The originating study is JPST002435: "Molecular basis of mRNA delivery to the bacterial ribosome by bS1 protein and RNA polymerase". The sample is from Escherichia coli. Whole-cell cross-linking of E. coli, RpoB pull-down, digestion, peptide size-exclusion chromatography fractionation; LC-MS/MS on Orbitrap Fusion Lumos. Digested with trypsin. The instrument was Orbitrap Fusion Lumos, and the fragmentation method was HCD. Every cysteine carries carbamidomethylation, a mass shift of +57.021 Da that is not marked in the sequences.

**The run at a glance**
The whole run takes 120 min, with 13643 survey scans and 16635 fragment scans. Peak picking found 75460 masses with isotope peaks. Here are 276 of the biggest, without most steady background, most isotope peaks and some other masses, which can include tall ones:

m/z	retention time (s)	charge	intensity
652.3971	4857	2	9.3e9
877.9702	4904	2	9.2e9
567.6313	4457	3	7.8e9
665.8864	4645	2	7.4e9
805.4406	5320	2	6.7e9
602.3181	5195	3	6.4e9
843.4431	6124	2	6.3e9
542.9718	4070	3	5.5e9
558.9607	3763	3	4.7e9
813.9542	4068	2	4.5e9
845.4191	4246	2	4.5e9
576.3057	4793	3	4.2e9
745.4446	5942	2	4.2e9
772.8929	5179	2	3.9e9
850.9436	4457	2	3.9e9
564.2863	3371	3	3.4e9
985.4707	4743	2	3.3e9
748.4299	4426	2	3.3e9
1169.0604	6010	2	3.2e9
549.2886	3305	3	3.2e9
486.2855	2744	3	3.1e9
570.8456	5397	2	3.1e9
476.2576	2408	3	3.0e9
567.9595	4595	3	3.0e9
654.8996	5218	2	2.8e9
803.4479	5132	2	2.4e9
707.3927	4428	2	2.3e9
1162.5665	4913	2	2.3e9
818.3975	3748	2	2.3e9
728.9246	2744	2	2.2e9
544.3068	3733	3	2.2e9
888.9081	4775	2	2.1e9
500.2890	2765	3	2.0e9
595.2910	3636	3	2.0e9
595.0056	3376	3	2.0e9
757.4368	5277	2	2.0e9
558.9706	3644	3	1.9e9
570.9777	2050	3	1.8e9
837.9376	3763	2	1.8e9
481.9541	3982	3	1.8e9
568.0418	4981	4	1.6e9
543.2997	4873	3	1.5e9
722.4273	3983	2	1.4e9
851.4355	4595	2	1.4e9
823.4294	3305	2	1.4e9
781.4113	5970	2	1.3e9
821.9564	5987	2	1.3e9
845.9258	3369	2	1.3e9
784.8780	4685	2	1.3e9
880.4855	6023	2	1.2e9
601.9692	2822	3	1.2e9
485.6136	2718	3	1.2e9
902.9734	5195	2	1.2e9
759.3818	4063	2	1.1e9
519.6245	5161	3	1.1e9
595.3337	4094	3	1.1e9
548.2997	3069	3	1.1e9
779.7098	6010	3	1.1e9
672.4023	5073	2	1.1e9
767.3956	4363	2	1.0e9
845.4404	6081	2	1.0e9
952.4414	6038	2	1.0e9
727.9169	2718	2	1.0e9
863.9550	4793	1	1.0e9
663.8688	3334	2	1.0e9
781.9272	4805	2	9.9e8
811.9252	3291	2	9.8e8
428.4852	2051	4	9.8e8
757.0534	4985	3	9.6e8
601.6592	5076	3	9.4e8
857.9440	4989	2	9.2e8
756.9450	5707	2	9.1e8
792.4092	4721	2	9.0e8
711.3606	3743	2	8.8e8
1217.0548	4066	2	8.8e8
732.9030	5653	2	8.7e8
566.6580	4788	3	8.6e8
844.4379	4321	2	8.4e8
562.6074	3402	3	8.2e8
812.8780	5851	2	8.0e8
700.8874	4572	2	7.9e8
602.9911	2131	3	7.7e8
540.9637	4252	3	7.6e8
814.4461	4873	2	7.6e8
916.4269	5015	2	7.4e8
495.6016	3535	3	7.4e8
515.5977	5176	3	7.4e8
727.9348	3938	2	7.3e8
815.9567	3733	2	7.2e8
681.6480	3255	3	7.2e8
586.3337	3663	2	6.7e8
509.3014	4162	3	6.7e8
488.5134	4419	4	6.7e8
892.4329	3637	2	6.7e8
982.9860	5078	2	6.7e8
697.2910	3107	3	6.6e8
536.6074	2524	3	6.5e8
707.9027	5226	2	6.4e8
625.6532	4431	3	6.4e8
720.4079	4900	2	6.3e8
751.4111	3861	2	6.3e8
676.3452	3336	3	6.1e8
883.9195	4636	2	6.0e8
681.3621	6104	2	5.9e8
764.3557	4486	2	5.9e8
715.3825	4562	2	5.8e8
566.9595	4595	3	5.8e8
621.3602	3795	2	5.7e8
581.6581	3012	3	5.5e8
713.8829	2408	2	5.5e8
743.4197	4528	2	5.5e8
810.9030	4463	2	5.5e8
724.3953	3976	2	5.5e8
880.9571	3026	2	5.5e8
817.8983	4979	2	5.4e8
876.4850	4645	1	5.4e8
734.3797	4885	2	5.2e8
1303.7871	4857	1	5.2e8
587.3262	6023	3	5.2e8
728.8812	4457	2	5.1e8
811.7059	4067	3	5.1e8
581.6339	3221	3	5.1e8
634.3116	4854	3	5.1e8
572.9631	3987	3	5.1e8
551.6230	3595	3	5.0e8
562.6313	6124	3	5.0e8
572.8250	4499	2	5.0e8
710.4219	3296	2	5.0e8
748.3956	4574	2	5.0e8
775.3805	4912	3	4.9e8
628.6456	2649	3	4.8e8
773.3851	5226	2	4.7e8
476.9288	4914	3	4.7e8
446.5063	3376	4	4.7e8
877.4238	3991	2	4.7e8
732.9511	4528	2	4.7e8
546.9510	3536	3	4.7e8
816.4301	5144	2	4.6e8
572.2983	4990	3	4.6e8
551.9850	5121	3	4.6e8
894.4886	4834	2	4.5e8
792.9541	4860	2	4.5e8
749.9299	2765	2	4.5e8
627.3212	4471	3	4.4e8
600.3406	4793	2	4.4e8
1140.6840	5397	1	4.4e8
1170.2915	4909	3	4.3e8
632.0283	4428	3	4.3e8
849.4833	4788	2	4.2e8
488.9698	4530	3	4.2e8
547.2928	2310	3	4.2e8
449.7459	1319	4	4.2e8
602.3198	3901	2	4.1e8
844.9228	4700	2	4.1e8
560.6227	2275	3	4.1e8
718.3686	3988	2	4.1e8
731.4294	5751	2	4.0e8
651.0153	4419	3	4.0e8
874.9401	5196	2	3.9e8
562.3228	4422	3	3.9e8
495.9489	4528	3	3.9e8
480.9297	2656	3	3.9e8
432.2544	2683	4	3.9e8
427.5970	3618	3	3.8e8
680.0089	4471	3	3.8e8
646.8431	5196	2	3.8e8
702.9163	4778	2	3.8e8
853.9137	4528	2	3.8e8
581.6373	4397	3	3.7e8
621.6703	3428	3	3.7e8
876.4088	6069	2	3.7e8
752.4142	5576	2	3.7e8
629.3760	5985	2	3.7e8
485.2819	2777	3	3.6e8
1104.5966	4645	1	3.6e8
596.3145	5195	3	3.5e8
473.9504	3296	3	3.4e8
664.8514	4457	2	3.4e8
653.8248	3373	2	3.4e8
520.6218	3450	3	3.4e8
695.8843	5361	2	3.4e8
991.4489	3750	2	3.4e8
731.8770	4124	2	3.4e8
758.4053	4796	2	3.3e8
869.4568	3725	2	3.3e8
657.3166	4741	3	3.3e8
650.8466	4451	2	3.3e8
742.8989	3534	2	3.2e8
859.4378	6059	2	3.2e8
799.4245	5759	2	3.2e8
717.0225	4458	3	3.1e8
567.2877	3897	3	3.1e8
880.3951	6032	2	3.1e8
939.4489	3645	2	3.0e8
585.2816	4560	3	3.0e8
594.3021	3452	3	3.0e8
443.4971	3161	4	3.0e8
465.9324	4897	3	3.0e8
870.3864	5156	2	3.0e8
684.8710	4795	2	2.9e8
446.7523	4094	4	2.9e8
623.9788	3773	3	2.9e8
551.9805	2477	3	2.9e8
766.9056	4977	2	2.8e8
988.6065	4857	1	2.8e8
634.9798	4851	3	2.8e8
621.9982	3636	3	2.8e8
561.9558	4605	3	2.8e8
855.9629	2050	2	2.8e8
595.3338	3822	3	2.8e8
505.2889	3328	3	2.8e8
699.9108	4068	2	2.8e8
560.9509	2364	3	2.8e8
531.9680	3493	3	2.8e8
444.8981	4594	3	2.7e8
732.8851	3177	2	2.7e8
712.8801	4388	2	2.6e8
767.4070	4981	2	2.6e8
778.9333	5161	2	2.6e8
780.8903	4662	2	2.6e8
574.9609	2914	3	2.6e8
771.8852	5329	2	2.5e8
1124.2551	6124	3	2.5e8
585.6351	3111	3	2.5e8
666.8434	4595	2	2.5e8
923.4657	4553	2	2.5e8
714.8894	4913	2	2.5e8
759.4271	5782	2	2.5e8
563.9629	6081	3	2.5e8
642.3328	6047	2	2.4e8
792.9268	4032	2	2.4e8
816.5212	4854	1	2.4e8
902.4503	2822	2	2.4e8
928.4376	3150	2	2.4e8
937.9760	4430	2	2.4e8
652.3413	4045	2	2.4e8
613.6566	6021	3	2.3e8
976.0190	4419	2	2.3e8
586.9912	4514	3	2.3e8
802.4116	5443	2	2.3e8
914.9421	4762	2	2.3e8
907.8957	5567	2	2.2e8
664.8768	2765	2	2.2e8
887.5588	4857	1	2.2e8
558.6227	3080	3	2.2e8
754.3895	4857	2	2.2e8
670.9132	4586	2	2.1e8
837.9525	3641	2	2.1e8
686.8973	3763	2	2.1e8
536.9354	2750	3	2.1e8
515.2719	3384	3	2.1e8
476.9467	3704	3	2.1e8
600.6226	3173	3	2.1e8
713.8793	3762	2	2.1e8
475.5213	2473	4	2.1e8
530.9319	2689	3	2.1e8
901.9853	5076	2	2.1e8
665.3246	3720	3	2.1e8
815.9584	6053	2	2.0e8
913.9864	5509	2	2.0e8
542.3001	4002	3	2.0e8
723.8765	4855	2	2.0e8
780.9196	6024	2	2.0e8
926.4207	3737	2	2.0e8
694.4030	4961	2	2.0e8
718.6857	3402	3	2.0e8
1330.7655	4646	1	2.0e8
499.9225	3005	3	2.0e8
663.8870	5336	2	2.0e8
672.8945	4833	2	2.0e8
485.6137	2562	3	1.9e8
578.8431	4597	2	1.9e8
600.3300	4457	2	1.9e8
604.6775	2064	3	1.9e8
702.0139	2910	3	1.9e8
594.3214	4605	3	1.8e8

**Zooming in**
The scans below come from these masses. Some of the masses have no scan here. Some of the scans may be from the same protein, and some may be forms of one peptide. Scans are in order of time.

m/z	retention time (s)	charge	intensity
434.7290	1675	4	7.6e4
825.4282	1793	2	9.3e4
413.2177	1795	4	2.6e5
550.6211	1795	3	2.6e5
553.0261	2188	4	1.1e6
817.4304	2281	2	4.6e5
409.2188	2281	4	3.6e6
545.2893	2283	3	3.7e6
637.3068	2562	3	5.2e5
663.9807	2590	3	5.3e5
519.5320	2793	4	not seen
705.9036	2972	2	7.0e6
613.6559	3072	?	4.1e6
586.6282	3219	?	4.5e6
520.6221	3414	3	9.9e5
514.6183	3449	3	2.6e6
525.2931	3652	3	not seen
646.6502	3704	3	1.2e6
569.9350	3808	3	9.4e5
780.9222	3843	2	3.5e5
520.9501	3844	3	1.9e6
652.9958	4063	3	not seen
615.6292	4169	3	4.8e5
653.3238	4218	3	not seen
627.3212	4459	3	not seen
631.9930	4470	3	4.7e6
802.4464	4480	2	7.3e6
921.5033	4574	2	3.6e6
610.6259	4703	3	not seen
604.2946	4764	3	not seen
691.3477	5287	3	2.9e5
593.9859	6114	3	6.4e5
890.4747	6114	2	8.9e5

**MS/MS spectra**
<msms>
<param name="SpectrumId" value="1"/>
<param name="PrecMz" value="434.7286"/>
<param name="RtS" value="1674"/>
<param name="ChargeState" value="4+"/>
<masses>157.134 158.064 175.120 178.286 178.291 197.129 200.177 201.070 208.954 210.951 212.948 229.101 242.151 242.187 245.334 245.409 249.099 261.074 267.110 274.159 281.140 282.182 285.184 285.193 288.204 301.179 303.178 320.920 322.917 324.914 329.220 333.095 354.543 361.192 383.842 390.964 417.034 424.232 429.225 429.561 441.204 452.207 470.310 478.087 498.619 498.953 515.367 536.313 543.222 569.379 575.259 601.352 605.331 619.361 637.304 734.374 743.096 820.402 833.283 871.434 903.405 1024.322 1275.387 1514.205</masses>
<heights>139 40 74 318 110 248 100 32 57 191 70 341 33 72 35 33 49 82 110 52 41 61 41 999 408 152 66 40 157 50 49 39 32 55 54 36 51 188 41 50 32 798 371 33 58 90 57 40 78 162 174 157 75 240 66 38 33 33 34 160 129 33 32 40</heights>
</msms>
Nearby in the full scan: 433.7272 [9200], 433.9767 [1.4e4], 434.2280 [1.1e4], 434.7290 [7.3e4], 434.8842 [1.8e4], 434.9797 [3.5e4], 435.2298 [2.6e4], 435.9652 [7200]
Putative IDs: not identified

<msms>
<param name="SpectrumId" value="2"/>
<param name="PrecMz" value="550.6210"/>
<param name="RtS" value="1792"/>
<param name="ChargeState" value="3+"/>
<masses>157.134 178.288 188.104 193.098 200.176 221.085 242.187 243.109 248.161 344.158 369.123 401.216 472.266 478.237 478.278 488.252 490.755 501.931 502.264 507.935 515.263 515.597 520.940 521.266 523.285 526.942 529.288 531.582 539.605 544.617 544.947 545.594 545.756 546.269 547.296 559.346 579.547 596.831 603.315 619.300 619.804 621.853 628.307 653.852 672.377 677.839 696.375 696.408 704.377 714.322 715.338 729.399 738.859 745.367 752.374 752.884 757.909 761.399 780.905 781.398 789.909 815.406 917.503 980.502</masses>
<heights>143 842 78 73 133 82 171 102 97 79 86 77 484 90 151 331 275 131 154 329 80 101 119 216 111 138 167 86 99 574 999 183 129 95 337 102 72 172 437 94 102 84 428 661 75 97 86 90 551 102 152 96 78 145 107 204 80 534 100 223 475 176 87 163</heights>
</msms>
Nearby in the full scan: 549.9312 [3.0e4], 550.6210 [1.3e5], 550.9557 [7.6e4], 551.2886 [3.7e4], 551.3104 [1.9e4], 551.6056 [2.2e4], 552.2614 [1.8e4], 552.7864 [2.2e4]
Putative IDs:
1. AGNTNVIHM(ox)HGELLK	high
Protein: NAD-dependent protein deacylase (cobB, Q8X8E0)
Assigned peaks:
- y2-H2O, 242.187
- b3, 243.109
- b4, 344.158
- y8^2, 490.755
- y13^3, 507.935
- y14^3, 526.942
- p-CH4SO^3, 529.288
- p-H2O^3, 544.617
- p-NH3^3, 544.947
- y9^2, 547.296
- y5, 559.346
- y10^2, 596.831
- y11-CH4SO^2, 621.853
- y11^2, 653.852
- y12-CH4SO^2, 672.377
- y6, 696.408
- y12^2, 704.377
- y13-CH4SO^2, 729.399
- b14^2, 752.374
- y13-NH3^2, 752.884
- y14-CH4SO^2, 757.909
- y13^2, 761.399
- y14-H2O^2, 780.905
- y14-NH3^2, 781.398
- y14^2, 789.909
- y8, 980.502

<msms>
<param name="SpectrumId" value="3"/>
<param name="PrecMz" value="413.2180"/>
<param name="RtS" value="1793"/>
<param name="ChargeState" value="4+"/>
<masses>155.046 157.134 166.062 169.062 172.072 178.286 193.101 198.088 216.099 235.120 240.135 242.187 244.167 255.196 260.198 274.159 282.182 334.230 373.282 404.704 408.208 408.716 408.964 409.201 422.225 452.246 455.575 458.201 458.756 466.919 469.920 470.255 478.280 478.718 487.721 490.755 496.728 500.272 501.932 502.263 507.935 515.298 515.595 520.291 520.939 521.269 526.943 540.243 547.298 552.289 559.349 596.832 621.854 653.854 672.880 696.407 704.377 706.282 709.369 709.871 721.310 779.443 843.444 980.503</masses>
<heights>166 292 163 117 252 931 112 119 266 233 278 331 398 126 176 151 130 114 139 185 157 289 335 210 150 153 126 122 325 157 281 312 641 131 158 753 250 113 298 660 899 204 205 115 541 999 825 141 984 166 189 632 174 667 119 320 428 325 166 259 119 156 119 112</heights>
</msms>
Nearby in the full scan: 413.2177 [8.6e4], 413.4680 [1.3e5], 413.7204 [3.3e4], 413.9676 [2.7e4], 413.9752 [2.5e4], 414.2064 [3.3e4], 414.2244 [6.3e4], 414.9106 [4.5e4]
The same neutral mass as scan 2, in a different charge state and at about the same time. Recurring here: that scan's y8, y8^2, y9^2, y10^2, y11^2, y12^2, y13^3 and y14^3.
Putative IDs:
1. AGNTNVIHM(ox)HGELLK	high
Protein: NAD-dependent protein deacylase (cobB, Q8X8E0)
Assigned peaks:
- y2-H2O, 242.187
- y2, 260.198
- y3, 373.282
- p-H2O^4, 408.716
- p-NH3^4, 408.964
- y7^2, 422.225
- b5, 458.201
- y8-CH4SO^2, 458.756
- y12^3, 469.920
- y12^3 13C, 470.255
- y8^2, 490.755
- y13^3, 507.935
- y9-CH4SO^2, 515.298
- y14^3, 526.943
- b6-NH3, 540.243
- y9^2, 547.298
- y5, 559.349
- y10^2, 596.832
- y11-CH4SO^2, 621.854
- y11^2, 653.854
- y6, 696.407
- y12^2, 704.377
- y7-CH4SO, 779.443
- y7, 843.444
- y8, 980.503

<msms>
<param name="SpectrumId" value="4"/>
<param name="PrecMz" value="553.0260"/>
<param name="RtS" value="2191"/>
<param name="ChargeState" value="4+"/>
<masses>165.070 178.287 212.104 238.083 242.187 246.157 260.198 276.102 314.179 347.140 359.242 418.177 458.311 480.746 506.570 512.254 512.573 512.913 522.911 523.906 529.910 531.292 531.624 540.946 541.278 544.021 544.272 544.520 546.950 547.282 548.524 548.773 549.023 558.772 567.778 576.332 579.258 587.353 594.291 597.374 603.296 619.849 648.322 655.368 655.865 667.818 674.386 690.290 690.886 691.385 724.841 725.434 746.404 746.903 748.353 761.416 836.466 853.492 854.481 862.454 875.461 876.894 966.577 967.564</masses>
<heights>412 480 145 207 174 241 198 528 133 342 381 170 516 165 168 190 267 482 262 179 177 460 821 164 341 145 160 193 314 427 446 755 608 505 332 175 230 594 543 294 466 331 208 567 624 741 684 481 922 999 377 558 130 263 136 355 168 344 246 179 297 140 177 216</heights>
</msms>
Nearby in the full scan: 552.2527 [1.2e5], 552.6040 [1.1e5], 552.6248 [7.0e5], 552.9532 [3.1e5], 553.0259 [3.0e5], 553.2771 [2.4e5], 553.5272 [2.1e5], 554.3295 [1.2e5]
Putative IDs:
1. RHPHVFADSSAENSSEVLAR	high
Protein: Nucleoside triphosphate pyrophosphohydrolase (mazG, P0AEY4)
Assigned peaks:
- y2, 246.157
- b5^2, 314.179
- y3, 359.242
- y4, 458.311
- b8^2, 480.746
- b14^3, 512.573
- p-H2O^4, 548.524
- p-NH3^4, 548.773
- p-NH3^4 13C, 549.023
- b10-H2O^2, 558.772
- b10^2, 567.778
- y5, 587.353
- b11-H2O^2, 594.291
- b11^2, 603.296
- b12^2, 667.818
- y6, 674.386
- b13^2, 724.841
- y7, 761.416
- y8, 875.461
Likely also present: M(ox)QAASGQLQQSHLLK [z=3] - y2 260.198, b2 276.102, b3 347.140, b4 418.177, y5 597.374, b7 690.290, y6 725.434, y7 853.492, y8 966.577

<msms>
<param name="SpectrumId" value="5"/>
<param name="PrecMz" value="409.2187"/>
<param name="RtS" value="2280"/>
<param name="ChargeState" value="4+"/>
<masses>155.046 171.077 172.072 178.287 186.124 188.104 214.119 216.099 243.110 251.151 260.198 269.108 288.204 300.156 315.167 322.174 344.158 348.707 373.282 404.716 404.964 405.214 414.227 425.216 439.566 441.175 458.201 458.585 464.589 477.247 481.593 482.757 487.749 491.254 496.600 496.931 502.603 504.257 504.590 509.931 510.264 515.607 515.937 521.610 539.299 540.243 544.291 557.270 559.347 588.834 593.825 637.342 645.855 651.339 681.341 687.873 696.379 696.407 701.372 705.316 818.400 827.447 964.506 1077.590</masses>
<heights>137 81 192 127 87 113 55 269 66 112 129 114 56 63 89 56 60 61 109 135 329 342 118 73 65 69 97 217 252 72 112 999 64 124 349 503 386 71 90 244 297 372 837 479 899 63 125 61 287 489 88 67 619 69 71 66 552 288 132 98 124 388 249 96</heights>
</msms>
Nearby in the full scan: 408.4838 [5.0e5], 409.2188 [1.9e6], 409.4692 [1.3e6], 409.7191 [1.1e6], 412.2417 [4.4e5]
Compared with scan 2, this peptide measures about 16.00 Da lighter. Recurring here: scan 2's b3, b4, y5 and y6. Moved by the same mass, divided by the ion's charge: that scan's y8 to 964.506, y8^2 to 482.757, y9^2 to 539.299, y10^2 to 588.834, y11^2 to 645.855.
Putative IDs:
1. AGNTNVIHMHGELLK	high
Protein: NAD-dependent protein deacylase (cobB, Q8X8E0)
Assigned peaks:
- internal GN, 172.072
- internal NV-CO, 186.124
- internal NT-CO, 188.104
- internal NV, 214.119
- internal NT, 216.099
- b3, 243.110
- internal IH, 251.151
- y2, 260.198
- internal HM, 269.108
- internal GEL, 300.156
- internal TNV, 315.167
- y8^3, 322.174
- b4, 344.158
- y6^2, 348.707
- y3, 373.282
- p-H2O^4, 404.716
- p-NH3^4, 404.964
- p-NH3^4 13C, 405.214
- y7^2, 414.227
- b5-NH3, 441.175
- b5, 458.201
- y12^3, 464.589
- y8^2, 482.757
- y13^3, 502.603
- y14^3, 521.610
- y9^2, 539.299
- b6-NH3, 540.243
- b6, 557.270
- y5, 559.347
- y10^2, 588.834
- y11-NH3^2, 637.342
- y11^2, 645.855
- y12-NH3^2, 687.873
- y12^2, 696.379
- y6, 696.407
- y7, 827.447
- y8, 964.506
- y9, 1077.590

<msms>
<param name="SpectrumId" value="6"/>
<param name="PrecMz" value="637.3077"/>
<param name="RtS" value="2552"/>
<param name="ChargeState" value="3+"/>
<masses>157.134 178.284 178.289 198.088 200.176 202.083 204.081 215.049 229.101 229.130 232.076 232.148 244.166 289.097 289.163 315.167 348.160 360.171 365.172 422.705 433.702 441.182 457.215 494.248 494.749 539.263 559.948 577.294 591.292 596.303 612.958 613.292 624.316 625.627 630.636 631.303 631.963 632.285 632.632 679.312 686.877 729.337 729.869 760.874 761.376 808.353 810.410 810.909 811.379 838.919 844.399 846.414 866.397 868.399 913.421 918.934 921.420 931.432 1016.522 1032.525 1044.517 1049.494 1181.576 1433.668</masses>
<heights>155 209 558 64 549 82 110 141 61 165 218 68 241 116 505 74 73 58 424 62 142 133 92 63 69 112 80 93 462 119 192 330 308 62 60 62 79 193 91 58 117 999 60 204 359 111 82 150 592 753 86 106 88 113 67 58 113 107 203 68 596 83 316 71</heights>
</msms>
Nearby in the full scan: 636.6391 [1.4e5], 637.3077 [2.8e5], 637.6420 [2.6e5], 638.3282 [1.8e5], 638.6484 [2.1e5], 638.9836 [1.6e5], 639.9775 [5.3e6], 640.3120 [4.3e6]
Putative IDs:
1. RMEAINESLHPPMDNR	fairly high
Protein: Arabinose operon regulatory protein (araC, P0A9E1)
Assigned peaks:
- internal PM, 229.101
- y2, 289.163
- y6^2, 365.172
- b7^2, 422.705
- y7^2, 433.702
- internal PPMD, 441.182
- b8-H2O^2, 457.215
- b10^2, 591.292
- p-H2O^3, 631.303
- y5, 632.285
- y6, 729.337
- b14^2, 811.379
- b7, 844.399
- y7, 866.397
- b15^2, 868.399
- b8-H2O, 913.421
- b8, 931.432
- a9, 1016.522
- b9, 1044.517
- y9-NH3, 1049.494
- b10, 1181.576

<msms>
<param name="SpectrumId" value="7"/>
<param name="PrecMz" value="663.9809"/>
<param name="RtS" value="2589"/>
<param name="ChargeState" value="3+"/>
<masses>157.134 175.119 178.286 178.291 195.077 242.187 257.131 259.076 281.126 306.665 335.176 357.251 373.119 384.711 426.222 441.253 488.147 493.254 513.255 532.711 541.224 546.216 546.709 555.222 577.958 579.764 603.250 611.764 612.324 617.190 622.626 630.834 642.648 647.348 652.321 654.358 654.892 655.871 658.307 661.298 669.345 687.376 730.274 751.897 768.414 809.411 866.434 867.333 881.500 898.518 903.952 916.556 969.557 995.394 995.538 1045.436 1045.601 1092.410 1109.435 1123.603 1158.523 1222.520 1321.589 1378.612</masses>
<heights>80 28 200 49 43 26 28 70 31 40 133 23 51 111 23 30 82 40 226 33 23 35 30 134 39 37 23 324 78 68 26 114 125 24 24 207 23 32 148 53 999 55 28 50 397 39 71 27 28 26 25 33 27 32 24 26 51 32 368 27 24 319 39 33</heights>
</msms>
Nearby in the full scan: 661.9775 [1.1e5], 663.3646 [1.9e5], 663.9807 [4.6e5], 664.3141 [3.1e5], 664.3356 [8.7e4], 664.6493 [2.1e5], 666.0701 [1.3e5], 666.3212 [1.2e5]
Putative IDs:
1. (pyro)-QM(ox)NDEIHQNLVGVSNHR	high
Protein: Pyruvate formate-lyase 1-activating enzyme (pflA, P0A9N6)
Assigned peaks:
- y1, 175.119
- b2-CH4SO, 195.077
- y4^2, 257.131
- b2, 259.076
- y5^2, 306.665
- y6^2, 335.176
- b3, 373.119
- y7^2, 384.711
- y3, 426.222
- y8^2, 441.253
- b4, 488.147
- internal IHQN, 493.254
- y4, 513.255
- b9-H2O^2, 546.216
- b9-NH3^2, 546.709
- b9^2, 555.222
- y15^3, 577.958
- b10-NH3^2, 603.250
- b10^2, 611.764
- y5, 612.324
- b5, 617.190
- y11^2, 630.834
- p-CH4SO^3, 642.648
- y6-NH3, 652.321
- p-NH3^3, 658.307
- b11^2, 661.298
- y6, 669.345
- y12^2, 687.376
- b6, 730.274
- y13^2, 751.897
- y7, 768.414
- y14^2, 809.411
- y15^2, 866.434
- b7, 867.333
- y8, 881.500
- b8, 995.394
- y9, 995.538
- b9-CH4SO, 1045.436
- b9-NH3, 1092.410
- b9, 1109.435
- y10, 1123.603
- b10-CH4SO, 1158.523
- b10, 1222.520
- b11, 1321.589
- b12, 1378.612

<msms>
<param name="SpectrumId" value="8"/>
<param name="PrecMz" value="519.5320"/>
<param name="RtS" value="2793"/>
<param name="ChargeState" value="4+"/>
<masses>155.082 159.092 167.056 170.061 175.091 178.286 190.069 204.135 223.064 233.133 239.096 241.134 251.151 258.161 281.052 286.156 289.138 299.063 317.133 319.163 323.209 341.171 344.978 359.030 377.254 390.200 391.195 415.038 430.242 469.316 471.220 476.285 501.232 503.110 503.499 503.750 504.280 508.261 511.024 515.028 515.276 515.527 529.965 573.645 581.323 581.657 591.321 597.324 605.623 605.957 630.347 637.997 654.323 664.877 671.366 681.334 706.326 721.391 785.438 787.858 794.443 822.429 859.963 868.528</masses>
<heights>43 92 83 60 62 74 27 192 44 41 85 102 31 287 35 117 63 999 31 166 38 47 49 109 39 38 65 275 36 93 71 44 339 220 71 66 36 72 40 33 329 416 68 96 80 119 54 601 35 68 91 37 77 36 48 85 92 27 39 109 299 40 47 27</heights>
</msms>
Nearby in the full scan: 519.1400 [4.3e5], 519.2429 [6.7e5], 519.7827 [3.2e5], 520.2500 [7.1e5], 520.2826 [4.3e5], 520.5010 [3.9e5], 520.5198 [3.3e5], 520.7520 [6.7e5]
Putative IDs:
1. WVAMGEEYKLDGVKPPKK	fairly high
Protein: Pyruvate formate-lyase 1-activating enzyme (pflA, P0A9N6)
Assigned peaks:
- immonium W, 159.092
- a2, 258.161
- b2, 286.156
- internal KPP, 323.209
- y7^2, 377.254
- y4, 469.316
- p-H2O^4, 515.028
- p-NH3^4, 515.276
- p-NH3^4 13C, 515.527
- y14^3, 529.965
- y15^3, 573.645
- y16^3, 597.324
- y17^3, 630.347
- y14-H2O^2, 785.438
- y14^2, 794.443
- y15^2, 859.963
- y8, 868.528

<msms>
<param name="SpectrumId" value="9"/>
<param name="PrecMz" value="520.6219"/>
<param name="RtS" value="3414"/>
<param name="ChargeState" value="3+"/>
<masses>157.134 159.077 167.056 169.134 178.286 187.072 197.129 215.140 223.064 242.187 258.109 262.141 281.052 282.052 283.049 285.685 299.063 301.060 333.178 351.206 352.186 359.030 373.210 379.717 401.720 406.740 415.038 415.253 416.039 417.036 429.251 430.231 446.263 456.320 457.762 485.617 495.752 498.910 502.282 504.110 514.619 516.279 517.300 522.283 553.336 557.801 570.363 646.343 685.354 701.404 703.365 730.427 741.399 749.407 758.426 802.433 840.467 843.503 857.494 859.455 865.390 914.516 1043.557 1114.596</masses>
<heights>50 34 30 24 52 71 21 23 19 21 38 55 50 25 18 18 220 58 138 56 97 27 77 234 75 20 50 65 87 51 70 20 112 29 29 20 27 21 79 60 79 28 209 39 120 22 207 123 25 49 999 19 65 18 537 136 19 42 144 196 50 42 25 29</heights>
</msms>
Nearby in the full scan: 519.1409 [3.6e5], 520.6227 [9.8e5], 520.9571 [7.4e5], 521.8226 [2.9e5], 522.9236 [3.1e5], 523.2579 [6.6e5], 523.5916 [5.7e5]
Putative IDs:
1. KITLNMGVGEAIADK	high
Protein: Large ribosomal subunit protein uL5 (rplE, P62401)
Assigned peaks:
- internal GE-CO, 159.077
- internal GE, 187.072
- internal IT-H2O, 197.129
- internal IT, 215.140
- b2, 242.187
- internal GEA, 258.109
- y2, 262.141
- b5^2, 285.685
- y3, 333.178
- b6^2, 351.206
- y7^2, 352.186
- b7^2, 379.717
- y8^2, 401.720
- b8^2, 429.251
- y9^2, 430.231
- y4, 446.263
- b4, 456.320
- b9^2, 457.762
- y10^2, 495.752
- p-H2O^3, 514.619
- y5, 517.300
- b10^2, 522.283
- b5-NH3, 553.336
- b11^2, 557.801
- b5, 570.363
- y6, 646.343
- y7-H2O, 685.354
- b6, 701.404
- y7, 703.365
- a7, 730.427
- b7-NH3, 741.399
- b7, 758.426
- y8, 802.433
- b8-NH3, 840.467
- b8, 857.494
- y9, 859.455
- b9, 914.516
- b10, 1043.557
- b11, 1114.596

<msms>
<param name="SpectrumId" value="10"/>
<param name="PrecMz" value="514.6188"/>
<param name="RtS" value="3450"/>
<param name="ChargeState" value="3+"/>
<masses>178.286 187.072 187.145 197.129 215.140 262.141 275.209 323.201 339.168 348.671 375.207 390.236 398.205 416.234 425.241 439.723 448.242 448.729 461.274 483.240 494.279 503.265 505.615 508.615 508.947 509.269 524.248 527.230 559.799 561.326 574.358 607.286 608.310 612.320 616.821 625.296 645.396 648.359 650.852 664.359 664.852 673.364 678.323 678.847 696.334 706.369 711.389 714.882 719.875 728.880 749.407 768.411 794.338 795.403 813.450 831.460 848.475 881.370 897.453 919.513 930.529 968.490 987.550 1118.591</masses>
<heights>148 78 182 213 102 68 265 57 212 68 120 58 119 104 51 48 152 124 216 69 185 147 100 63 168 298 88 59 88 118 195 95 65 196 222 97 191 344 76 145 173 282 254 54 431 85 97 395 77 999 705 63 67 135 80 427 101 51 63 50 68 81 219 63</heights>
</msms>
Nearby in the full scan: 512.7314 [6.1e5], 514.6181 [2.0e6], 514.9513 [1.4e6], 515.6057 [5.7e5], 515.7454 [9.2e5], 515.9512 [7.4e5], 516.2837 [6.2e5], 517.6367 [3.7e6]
Putative IDs:
1. IT(-h2o)LNMGVGEAIADKK	medium
Protein: Large ribosomal subunit protein uL5 (rplE, P62401), if the peptide is right
Assigned peaks:
- internal GE, 187.072
- b2, 197.129
- y2, 275.209
- y6^2, 323.201
- y3, 390.236
- y8^2, 416.234
- y4, 461.274
- y10^2, 494.279
- p-H2O^3, 508.615
- p-NH3^3, 508.947
- y11^2, 559.799
- y5, 574.358
- y12-NH3^2, 608.310
- b6, 612.320
- y12^2, 616.821
- y6, 645.396
- y13-H2O^2, 664.359
- y13-NH3^2, 664.852
- y13^2, 673.364
- y14-NH3^2, 706.369
- b7, 711.389
- y14^2, 714.882
- b8, 768.411
- y8-H2O, 813.450
- y8, 831.460
- b9, 897.453
- y9, 930.529
- b10, 968.490
- y10, 987.550
- y11, 1118.591

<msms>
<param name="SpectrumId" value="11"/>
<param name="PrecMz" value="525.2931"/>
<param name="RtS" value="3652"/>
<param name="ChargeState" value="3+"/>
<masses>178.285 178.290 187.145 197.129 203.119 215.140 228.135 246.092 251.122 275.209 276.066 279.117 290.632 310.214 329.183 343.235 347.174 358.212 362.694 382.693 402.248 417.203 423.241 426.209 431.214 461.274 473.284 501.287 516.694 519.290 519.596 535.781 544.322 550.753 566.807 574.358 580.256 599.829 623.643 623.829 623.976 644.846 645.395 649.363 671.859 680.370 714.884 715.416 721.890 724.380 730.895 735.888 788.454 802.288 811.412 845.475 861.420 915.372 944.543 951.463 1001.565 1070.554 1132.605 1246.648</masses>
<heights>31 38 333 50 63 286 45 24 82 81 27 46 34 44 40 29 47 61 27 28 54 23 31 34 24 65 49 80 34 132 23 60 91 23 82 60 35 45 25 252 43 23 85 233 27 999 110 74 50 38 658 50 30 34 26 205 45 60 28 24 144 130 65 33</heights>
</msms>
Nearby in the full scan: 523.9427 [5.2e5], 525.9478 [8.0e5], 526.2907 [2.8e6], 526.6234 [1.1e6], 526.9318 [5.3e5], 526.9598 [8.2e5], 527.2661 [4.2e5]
Putative IDs:
1. ITLNMGVGE(me)AIADKK	fairly high
Protein: Large ribosomal subunit protein uL5 (rplE, P62401)
Assigned peaks:
- a2, 187.145
- b2-H2O, 197.129
- b2, 215.140
- internal LN, 228.135
- internal NM, 246.092
- y2, 275.209
- b3-H2O, 310.214
- internal TLN, 329.183
- y8^2, 423.241
- y4, 461.274
- y10^2, 501.287
- p-H2O^3, 519.290
- y11^2, 566.807
- y5, 574.358
- y12^2, 623.829
- y6, 645.395
- y13-NH3^2, 671.859
- y13^2, 680.370
- y14-H2O^2, 721.890
- y14^2, 730.895
- y7, 788.454
- y8, 845.475
- y9, 944.543
- y10, 1001.565
- y11, 1132.605
- y12, 1246.648

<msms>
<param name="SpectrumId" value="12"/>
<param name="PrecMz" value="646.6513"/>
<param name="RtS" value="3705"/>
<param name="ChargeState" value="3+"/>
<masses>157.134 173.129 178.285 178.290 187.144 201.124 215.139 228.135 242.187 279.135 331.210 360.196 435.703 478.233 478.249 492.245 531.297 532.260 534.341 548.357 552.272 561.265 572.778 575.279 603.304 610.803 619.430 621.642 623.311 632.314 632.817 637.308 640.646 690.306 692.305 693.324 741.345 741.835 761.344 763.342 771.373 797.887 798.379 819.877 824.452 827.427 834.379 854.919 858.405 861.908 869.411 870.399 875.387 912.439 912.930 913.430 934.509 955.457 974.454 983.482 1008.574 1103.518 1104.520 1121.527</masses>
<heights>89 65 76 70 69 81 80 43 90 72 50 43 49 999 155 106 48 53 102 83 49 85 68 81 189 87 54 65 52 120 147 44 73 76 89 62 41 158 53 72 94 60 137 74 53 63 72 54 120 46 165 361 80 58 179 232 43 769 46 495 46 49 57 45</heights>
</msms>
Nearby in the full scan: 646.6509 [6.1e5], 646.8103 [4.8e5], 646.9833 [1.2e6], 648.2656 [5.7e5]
Putative IDs:
1. ISVMGHGMGIPSCSIYTK	fairly high
Protein: Purine nucleoside phosphorylase DeoD-type (deoD, P0ABP9)
Assigned peaks:
- a2, 173.129
- b2, 201.124
- b9^2, 435.703
- y8^2, 478.233
- b10^2, 492.245
- b12-H2O^2, 575.279
- p-H2O^3, 640.646
- y6, 771.373
- y15^2, 819.877
- y7, 858.405
- y16^2, 869.411
- b9, 870.399
- y17^2, 912.930
- y17^2 13C, 913.430
- y8, 955.457
- b10, 983.482
Likely also present: NIKVDEAGFEAAMEEQR [z=3] - b2 228.135, y4 561.265, y5 692.305, y6 763.342, b8 827.427, y7 834.379

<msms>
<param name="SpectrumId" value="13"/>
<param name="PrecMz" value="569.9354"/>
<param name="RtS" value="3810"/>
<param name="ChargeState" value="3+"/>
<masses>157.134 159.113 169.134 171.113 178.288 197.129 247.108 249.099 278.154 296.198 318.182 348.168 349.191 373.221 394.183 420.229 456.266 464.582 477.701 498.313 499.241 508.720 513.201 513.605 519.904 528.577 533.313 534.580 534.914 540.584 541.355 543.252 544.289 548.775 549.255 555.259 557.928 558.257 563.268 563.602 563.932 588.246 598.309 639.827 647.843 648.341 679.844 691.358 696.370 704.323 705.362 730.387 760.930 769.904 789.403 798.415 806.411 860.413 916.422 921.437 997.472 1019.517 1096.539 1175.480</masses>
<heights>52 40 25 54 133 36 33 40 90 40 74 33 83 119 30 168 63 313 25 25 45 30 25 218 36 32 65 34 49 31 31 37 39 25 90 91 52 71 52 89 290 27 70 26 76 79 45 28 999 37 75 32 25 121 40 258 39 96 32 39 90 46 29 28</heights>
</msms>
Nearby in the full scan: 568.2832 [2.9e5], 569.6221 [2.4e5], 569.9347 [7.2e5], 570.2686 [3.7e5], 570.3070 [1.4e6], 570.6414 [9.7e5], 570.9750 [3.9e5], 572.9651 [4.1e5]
Putative IDs:
1. QYTTVVADTGDIAAMK + an aluminium ion in place of three protons (+23.958 Da) (site open)	fairly high
Protein: Transaldolase B (talB, P0A871)
Assigned peaks:
- y2, 278.154
- y3, 349.191
- y4, 420.229
- y10^2, 508.720
- y5, 533.313
- y11^2, 558.257
- p-H2O^3, 563.932
- y6, 648.341
- y7, 705.362
- y8, 806.411
- b11, 1175.480

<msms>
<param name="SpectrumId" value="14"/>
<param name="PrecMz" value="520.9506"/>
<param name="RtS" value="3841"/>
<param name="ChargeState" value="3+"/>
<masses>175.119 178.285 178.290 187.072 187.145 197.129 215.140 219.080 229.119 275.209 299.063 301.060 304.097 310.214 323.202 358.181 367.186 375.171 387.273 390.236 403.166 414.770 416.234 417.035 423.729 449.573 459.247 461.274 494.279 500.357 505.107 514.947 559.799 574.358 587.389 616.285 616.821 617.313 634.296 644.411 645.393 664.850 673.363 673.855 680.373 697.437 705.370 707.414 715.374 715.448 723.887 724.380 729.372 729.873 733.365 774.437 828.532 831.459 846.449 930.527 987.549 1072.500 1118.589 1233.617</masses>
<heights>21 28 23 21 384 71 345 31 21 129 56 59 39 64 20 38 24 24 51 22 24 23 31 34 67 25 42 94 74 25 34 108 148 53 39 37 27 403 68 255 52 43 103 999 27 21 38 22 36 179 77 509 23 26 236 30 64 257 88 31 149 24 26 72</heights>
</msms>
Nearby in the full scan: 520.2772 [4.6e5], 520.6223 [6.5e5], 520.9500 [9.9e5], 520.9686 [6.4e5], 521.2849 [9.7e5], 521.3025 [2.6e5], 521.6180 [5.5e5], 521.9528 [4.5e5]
Compared with scan 11, the neutral mass is about 13.03 Da lighter. Recurring here: scan 11's b2, y2, y4, y5 and y6. Moved by the same mass, divided by the ion's charge: that scan's y12 to 1233.617, y12^2 to 617.313, y13^2 to 673.855, y14^2 to 724.380.
Putative IDs:
1. ITLN(deam)MGVGEAIADKK	high
Protein: Large ribosomal subunit protein uL5 (rplE, P62401)
Assigned peaks:
- internal GE, 187.072
- a2, 187.145
- b2-H2O, 197.129
- b2, 215.140
- internal LN(deam), 229.119
- y2, 275.209
- internal N(deam)MG, 304.097
- b3-H2O, 310.214
- y6^2, 323.202
- y3, 390.236
- internal N(deam)MGV, 403.166
- y8^2, 416.234
- y13^3, 449.573
- y4, 461.274
- y10^2, 494.279
- p-H2O^3, 514.947
- y11^2, 559.799
- y5, 574.358
- y12^2, 617.313
- y6, 645.393
- y13-H2O^2, 664.850
- y13^2, 673.855
- y14-H2O^2, 715.374
- y14^2, 724.380
- y7, 774.437
- y8, 831.459
- y9, 930.527
- y10, 987.549
- y11, 1118.589
- y12, 1233.617

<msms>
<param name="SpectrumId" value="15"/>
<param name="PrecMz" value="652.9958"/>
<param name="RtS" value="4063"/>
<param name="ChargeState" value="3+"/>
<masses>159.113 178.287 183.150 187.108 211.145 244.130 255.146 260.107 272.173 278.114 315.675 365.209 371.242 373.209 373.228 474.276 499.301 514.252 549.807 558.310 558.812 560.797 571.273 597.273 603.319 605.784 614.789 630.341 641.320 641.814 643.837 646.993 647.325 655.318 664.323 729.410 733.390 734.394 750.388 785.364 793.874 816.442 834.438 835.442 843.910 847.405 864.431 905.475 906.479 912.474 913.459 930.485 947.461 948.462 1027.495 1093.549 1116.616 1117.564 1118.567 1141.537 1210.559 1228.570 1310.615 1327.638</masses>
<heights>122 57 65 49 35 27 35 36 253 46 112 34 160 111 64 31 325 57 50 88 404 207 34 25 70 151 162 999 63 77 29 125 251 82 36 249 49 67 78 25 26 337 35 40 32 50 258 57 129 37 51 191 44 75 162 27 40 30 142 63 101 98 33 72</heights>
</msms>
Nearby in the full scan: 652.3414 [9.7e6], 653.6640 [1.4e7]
Putative IDs:
1. KLMTEFNYNSVMQVPR	high
Protein: Large ribosomal subunit protein uL5 (rplE, P62401)
Assigned peaks:
- internal SV-CO, 159.113
- internal SV, 187.108
- y2-NH3, 255.146
- internal MQ, 260.107
- y2, 272.173
- internal NY, 278.114
- y5^2, 315.675
- y6^2, 365.209
- y3, 371.242
- b3, 373.228
- b4, 474.276
- y4, 499.301
- b8^2, 514.252
- b9^2, 571.273
- b5, 603.319
- b10-H2O^2, 605.784
- b10^2, 614.789
- y5, 630.341
- p-H2O^3, 646.993
- p-NH3^3, 647.325
- b11-H2O^2, 655.318
- b11^2, 664.323
- y6, 729.410
- b6, 750.388
- b13-NH3^2, 785.364
- b13^2, 793.874
- y7, 816.442
- b7-NH3, 847.405
- b7, 864.431
- y8-H2O, 912.474
- y8-NH3, 913.459
- y8, 930.485
- b8, 1027.495
- y9, 1093.549
- b9, 1141.537
- b10-H2O, 1210.559
- b10, 1228.570
- b11-NH3, 1310.615
- b11, 1327.638

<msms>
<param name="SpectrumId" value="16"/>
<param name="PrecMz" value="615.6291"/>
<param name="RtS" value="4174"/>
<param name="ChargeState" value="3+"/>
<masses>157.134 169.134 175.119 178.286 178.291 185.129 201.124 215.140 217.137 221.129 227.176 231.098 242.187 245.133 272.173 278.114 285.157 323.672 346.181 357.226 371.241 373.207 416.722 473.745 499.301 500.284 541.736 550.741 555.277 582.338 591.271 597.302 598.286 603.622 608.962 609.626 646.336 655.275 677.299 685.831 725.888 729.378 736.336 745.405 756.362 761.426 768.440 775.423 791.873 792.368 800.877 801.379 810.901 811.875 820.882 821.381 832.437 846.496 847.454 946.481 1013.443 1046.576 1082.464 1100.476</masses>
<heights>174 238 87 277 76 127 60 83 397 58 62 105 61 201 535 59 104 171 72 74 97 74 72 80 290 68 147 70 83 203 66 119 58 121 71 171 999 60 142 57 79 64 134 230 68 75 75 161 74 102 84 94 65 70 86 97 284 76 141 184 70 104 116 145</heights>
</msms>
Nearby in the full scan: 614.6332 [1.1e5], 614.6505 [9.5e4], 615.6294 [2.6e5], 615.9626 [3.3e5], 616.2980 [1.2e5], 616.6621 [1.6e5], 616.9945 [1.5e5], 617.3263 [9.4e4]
Compared with scan 15, the neutral mass is about 112.10 Da lighter. Shared peaks include that scan's y2, y3 and y4.
Putative IDs:
1. LMTEFNYNSVM(ox)QVPR	high
Protein: Large ribosomal subunit protein uL5 (rplE, P62401)
Assigned peaks:
- y1, 175.119
- a2, 217.137
- internal TE, 231.098
- b2, 245.133
- y2, 272.173
- internal NY, 278.114
- y5^2, 323.672
- b3, 346.181
- y3, 371.241
- y6^2, 373.207
- y7^2, 416.722
- y8^2, 473.745
- y4, 499.301
- y9^2, 555.277
- y5-CH4SO, 582.338
- p-H2O^3, 609.626
- y5, 646.336
- y11^2, 685.831
- b6, 736.336
- y6, 745.405
- y7-CH4SO, 768.440
- y13-H2O^2, 791.873
- y13-NH3^2, 792.368
- y13^2, 800.877
- y13^2 13C, 801.379
- y7, 832.437
- y8, 946.481
- b8, 1013.443
- b9-H2O, 1082.464
- b9, 1100.476

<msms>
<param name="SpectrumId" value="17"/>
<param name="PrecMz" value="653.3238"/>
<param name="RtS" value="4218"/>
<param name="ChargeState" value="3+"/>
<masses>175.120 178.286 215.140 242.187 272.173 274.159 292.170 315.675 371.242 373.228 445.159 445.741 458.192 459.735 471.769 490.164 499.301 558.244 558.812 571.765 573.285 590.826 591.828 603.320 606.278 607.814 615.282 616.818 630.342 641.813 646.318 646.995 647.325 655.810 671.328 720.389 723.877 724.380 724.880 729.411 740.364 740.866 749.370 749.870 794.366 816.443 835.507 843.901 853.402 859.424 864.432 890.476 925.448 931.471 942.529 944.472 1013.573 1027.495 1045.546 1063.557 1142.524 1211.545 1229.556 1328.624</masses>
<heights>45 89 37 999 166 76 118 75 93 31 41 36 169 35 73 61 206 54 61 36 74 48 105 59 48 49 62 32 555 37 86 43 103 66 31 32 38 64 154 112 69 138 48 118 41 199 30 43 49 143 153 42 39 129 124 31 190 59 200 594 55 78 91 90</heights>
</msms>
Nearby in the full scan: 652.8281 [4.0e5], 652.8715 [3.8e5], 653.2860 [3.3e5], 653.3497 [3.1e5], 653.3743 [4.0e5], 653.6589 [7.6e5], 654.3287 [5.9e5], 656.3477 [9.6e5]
Compared with scan 15, the neutral mass is about 0.98 Da heavier. The peaks in common include scan 15's b8, y2, y3, y4, y5, y5^2, y6 and y7. Moved by the same mass, divided by the ion's charge: that scan's b9 to 1142.524, b9^2 to 571.765, b10 to 1229.556, b10^2 to 615.282, b11 to 1328.624.
Putative IDs:
1. KLMTEFNYN(deam)SVMQVPR	high
Protein: Large ribosomal subunit protein uL5 (rplE, P62401)
Assigned peaks:
- y1, 175.120
- b2, 242.187
- y2, 272.173
- y5^2, 315.675
- y3, 371.242
- b3, 373.228
- y4, 499.301
- b9^2, 571.765
- b5, 603.320
- b10-H2O^2, 606.278
- b10^2, 615.282
- y5, 630.342
- p-H2O^3, 647.325
- b11-H2O^2, 655.810
- y6, 729.411
- b13^2, 794.366
- y7, 816.443
- b14^2, 843.901
- b7, 864.432
- y8, 931.471
- b8, 1027.495
- b9, 1142.524
- b10-H2O, 1211.545
- b10, 1229.556
- b11, 1328.624

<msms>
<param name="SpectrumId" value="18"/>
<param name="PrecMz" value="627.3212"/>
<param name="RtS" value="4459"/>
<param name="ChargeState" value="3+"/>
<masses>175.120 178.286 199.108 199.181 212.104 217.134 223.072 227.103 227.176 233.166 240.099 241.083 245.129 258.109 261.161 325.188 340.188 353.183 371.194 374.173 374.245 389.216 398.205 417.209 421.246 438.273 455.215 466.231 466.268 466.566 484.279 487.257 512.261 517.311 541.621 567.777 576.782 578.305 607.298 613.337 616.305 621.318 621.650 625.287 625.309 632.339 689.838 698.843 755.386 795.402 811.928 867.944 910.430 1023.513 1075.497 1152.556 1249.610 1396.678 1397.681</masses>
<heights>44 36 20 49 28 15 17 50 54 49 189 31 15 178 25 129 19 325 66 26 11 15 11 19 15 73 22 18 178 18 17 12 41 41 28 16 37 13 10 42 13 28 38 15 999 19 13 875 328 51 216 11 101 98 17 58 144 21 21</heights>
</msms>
Putative IDs:
1. EQIIFPEIDYDKVDR	high
Protein: Large ribosomal subunit protein uL5 (rplE, P62401)
Assigned peaks:
- y1, 175.120
- internal PE-CO, 199.108
- internal II-CO, 199.181
- internal FP-CO, 217.134
- internal PE, 227.103
- internal II, 227.176
- internal IF-CO, 233.166
- b2-H2O, 240.099
- b2-NH3, 241.083
- internal FP, 245.129
- b2, 258.109
- internal IF, 261.161
- internal PEI, 340.188
- b3-H2O, 353.183
- b3, 371.194
- internal FPE, 374.173
- internal IIF, 374.245
- y3, 389.216
- y6^2, 398.205
- internal PEID, 455.215
- b4-H2O, 466.268
- b4, 484.279
- internal IFPE, 487.257
- y8^2, 512.261
- y4, 517.311
- y13^3, 541.621
- y9-H2O^2, 567.777
- y9^2, 576.782
- b5-H2O, 613.337
- y10-H2O^2, 616.305
- p-H2O^3, 621.318
- p-NH3^3, 621.650
- y10^2, 625.309
- y5, 632.339
- y11-H2O^2, 689.838
- y11^2, 698.843
- y12^2, 755.386
- y6, 795.402
- y13^2, 811.928
- y7, 910.430
- y8, 1023.513
- y9, 1152.556
- y10, 1249.610
- y11, 1396.678
- y11 13C, 1397.681

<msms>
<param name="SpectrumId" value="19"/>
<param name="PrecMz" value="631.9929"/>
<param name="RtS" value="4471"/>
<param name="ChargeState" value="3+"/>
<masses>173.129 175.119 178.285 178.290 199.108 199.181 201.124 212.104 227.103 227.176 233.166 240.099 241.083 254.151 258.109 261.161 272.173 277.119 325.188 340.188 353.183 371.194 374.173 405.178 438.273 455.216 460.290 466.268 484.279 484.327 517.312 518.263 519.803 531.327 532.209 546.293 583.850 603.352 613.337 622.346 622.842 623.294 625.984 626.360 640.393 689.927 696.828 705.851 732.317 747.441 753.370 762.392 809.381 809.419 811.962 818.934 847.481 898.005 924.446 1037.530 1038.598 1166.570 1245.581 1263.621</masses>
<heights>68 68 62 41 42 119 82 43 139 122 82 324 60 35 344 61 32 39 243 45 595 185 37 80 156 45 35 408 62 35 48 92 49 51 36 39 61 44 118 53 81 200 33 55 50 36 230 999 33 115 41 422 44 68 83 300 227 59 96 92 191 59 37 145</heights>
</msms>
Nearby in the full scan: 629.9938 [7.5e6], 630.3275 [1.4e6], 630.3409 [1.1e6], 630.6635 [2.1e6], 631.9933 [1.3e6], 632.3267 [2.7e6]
Putative IDs:
1. EQIIFPEIDYD(me)KVDR	low
2. EQIIFPEIDYDKVD(me)R	very low
3. EQIIFPEIDYDK(me)VDR	very low
Protein: Large ribosomal subunit protein uL5 (rplE, P62401)
Assigned peaks under the best match:
- y1, 175.119
- internal PE-CO, 199.108
- internal II-CO, 199.181
- internal PE, 227.103
- internal II, 227.176
- internal IF-CO, 233.166
- b2-H2O, 240.099
- b2-NH3, 241.083
- b2, 258.109
- internal IF, 261.161
- internal PEI, 340.188
- b3-H2O, 353.183
- b3, 371.194
- internal FPE, 374.173
- internal PEID, 455.216
- b4-H2O, 466.268
- b4, 484.279
- y4, 517.312
- y13^3, 546.293
- b5-H2O, 613.337
- p-H2O^3, 625.984
- y11^2, 705.851
- y12^2, 762.392
- y6, 809.419
- y13^2, 818.934
- y7, 924.446
- y8, 1037.530
- y9, 1166.570
- y10, 1263.621

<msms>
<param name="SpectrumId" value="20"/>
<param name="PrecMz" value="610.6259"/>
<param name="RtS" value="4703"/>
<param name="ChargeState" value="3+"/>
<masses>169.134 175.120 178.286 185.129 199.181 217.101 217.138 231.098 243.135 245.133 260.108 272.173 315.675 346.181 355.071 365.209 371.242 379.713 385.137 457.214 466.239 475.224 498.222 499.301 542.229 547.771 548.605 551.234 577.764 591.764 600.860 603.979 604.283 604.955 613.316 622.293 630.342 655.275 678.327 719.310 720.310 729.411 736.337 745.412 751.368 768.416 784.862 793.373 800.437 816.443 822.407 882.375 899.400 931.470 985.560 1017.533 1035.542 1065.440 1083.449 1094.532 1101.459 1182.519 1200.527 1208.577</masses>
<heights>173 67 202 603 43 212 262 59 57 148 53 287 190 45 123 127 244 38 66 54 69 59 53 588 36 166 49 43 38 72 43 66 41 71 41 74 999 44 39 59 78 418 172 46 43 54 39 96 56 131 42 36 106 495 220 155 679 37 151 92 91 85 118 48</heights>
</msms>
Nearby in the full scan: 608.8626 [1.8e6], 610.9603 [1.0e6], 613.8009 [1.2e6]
Against scan 17, the neutral mass is about 128.09 Da lighter. The peaks in common include that scan's y2, y3, y4, y5, y5^2, y6, y7 and y8. Moved by the same mass: that scan's b3 to 245.133 (b2 here), b5 to 475.224 (b4 here), b7 to 736.337 (b6 here), b8 to 899.400 (b7 here), b10 to 1101.459 (b9 here).
Putative IDs:
1. LMTEFNYN(deam)SVMQVPR	high
Protein: Large ribosomal subunit protein uL5 (rplE, P62401)
Assigned peaks:
- y1, 175.120
- a2, 217.138
- internal TE, 231.098
- b2, 245.133
- internal MQ, 260.108
- y2, 272.173
- y5^2, 315.675
- b3, 346.181
- y6^2, 365.209
- y3, 371.242
- b4-H2O, 457.214
- y8^2, 466.239
- b4, 475.224
- y4, 499.301
- y9^2, 547.771
- b5-H2O, 604.283
- p-NH3^3, 604.955
- y5-NH3, 613.316
- b5, 622.293
- y5, 630.342
- y11^2, 678.327
- b6-NH3, 719.310
- y6, 729.411
- b6, 736.337
- y13-NH3^2, 784.862
- y13^2, 793.373
- y7, 816.443
- b7-NH3, 882.375
- b7, 899.400
- y8, 931.470
- b9-H2O, 1083.449
- y9, 1094.532
- b9, 1101.459
- b10-H2O, 1182.519
- b10, 1200.527
- y10, 1208.577

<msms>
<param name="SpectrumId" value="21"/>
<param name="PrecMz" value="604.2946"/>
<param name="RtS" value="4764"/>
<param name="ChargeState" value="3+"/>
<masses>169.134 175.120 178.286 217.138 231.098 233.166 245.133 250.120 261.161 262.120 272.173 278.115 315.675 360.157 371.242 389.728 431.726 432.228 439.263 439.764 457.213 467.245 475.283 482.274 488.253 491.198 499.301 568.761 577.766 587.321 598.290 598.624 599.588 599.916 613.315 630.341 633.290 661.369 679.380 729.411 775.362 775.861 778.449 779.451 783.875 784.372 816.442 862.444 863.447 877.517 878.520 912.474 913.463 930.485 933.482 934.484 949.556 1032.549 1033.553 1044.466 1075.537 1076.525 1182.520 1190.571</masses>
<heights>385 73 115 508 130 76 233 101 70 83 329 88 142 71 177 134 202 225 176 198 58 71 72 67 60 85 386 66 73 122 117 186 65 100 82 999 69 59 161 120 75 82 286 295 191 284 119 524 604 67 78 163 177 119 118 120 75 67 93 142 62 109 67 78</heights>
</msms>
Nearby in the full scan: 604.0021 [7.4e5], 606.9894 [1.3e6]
Putative IDs: no reliable match

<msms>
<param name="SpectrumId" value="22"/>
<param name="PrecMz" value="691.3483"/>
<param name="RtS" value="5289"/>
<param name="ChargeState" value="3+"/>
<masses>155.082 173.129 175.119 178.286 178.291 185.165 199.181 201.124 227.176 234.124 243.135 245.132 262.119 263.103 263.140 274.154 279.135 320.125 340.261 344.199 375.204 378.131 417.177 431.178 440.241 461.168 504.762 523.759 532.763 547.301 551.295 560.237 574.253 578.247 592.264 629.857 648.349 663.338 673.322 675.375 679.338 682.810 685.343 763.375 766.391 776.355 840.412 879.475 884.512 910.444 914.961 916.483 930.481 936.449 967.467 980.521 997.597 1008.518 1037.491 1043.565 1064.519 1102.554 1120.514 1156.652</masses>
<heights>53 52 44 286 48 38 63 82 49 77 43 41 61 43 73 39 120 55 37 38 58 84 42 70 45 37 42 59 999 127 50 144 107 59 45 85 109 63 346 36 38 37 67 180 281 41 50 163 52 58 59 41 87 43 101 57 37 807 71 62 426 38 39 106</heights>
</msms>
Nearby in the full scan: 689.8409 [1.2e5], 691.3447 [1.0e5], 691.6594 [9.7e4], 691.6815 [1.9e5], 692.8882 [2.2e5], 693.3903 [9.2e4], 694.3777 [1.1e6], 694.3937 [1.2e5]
Putative IDs:
1. RFSFIDIEPGFDTPQFR	high
Protein: Type IV methyl-directed restriction enzyme EcoKMcrB subunit (mcrB, P15005)
Assigned peaks:
- internal PG, 155.082
- y1, 175.119
- internal IE, 243.135
- internal FD, 263.103
- y4^2, 274.154
- internal GFD, 320.125
- internal PGFD, 417.177
- b7^2, 440.241
- b8^2, 504.762
- y9-H2O^2, 523.759
- y9^2, 532.763
- y4, 547.301
- y5, 648.349
- p-H2O^3, 685.343
- y6, 763.375
- b6, 766.391
- b7, 879.475
- y7, 910.444
- y8, 967.467
- a8, 980.521
- b8, 1008.518
- y9, 1064.519

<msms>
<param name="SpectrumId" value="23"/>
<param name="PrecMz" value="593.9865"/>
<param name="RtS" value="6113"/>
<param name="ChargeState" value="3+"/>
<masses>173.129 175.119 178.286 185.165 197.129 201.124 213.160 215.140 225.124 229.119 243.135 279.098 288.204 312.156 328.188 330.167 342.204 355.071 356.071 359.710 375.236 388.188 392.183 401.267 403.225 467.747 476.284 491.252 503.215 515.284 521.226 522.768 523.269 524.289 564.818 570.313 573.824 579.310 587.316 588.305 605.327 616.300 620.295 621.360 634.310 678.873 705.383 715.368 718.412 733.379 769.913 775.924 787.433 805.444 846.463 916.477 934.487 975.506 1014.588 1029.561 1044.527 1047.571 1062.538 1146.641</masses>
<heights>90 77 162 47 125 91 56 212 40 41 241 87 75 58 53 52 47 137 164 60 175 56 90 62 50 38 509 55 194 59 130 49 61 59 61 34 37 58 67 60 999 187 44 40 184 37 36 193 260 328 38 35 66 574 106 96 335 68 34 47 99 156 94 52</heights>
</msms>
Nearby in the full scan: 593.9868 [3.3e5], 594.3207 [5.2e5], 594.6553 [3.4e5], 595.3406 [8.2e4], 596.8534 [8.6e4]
Putative IDs:
1. EIYDIVLESLETSLR	high
Protein: Xaa-Pro aminopeptidase (pepP, P15034)
Assigned peaks:
- internal SL-CO, 173.129
- y1, 175.119
- internal IV-CO, 185.165
- internal SL, 201.124
- internal IV, 213.160
- a2, 215.140
- b2-H2O, 225.124
- internal DI, 229.119
- b2, 243.135
- internal YD, 279.098
- y2, 288.204
- internal LES-H2O, 312.156
- internal DIV, 328.188
- internal LES, 330.167
- internal VLE, 342.204
- y6^2, 359.710
- y3, 375.236
- b3-H2O, 388.188
- internal IYD, 392.183
- y7^2, 403.225
- y8^2, 467.747
- y4, 476.284
- internal YDIV, 491.252
- b4-H2O, 503.215
- y9-H2O^2, 515.284
- b4, 521.226
- y9^2, 524.289
- y10-H2O^2, 564.818
- y10^2, 573.824
- y5-H2O, 587.316
- p-NH3^3, 588.305
- y5, 605.327
- b5-H2O, 616.300
- y11-H2O^2, 621.360
- b5, 634.310
- y12-H2O^2, 678.873
- a6, 705.383
- b6-H2O, 715.368
- y6, 718.412
- b6, 733.379
- y7-H2O, 787.433
- y7, 805.444
- b7, 846.463
- y8-H2O, 916.477
- y8, 934.487
- b8, 975.506
- y9-H2O, 1029.561
- b9-H2O, 1044.527
- y9, 1047.571
- b9, 1062.538
- y10, 1146.641

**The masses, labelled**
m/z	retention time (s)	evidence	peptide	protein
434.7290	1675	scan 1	no label	-
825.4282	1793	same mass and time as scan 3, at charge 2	AGNTNVIHM(ox)HGELLK	cobB
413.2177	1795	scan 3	AGNTNVIHM(ox)HGELLK	cobB
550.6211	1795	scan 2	AGNTNVIHM(ox)HGELLK	cobB
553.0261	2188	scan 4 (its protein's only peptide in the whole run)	RHPHVFADSSAENSSEVLAR	mazG (rests on one peptide)
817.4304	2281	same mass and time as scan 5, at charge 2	AGNTNVIHMHGELLK	cobB
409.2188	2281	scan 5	AGNTNVIHMHGELLK	cobB
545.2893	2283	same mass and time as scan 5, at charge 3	AGNTNVIHMHGELLK	cobB
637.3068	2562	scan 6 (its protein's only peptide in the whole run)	RMEAINESLHPPMDNR	araC (rests on one peptide)
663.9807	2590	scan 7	(pyro)-QM(ox)NDEIHQNLVGVSNHR	pflA
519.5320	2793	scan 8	WVAMGEEYKLDGVKPPKK	pflA
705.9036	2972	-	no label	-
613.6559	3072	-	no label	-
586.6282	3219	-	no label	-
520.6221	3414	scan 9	KITLNMGVGEAIADK	rplE
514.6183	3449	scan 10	IT(-h2o)LNMGVGEAIADKK (uncertain)	rplE, if the peptide is right
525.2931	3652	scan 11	ITLNMGVGE(me)AIADKK	rplE
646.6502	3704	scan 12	ISVMGHGMGIPSCSIYTK	deoD
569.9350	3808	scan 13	QYTTVVADTGDIAAMK, carrying an aluminium ion in place of three protons (+23.958 Da) at an undetermined site	talB
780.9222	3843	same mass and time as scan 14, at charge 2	ITLN(deam)MGVGEAIADKK	rplE
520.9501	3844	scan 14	ITLN(deam)MGVGEAIADKK	rplE
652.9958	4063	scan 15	KLMTEFNYNSVMQVPR	rplE
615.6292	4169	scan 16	LMTEFNYNSVM(ox)QVPR	rplE
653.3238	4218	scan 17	KLMTEFNYN(deam)SVMQVPR	rplE
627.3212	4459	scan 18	EQIIFPEIDYDKVDR	rplE
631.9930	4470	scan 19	EQIIFPEIDYD(me)KVDR (site uncertain)	rplE
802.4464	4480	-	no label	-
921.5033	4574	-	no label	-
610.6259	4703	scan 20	LMTEFNYN(deam)SVMQVPR	rplE
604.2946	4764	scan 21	no label	-
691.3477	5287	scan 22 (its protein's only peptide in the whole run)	RFSFIDIEPGFDTPQFR	mcrB (rests on one peptide)
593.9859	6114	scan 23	EIYDIVLESLETSLR	pepP
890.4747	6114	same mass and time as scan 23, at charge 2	EIYDIVLESLETSLR	pepP

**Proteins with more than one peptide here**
- Scans 7 and 8: 2 peptides of Pyruvate formate-lyase 1-activating enzyme (pflA, P0A9N6). These scans cover residues 133-149 and 210-227 of its 246 residues.
- Scans 9, 11, 14, 15, 16, 17, 18, 19 and 20: 5 peptides of Large ribosomal subunit protein uL5 (rplE, P62401). These scans cover residues 15-30, 33-48 and 134-148 of its 179 residues. Scan 10 may belong here too.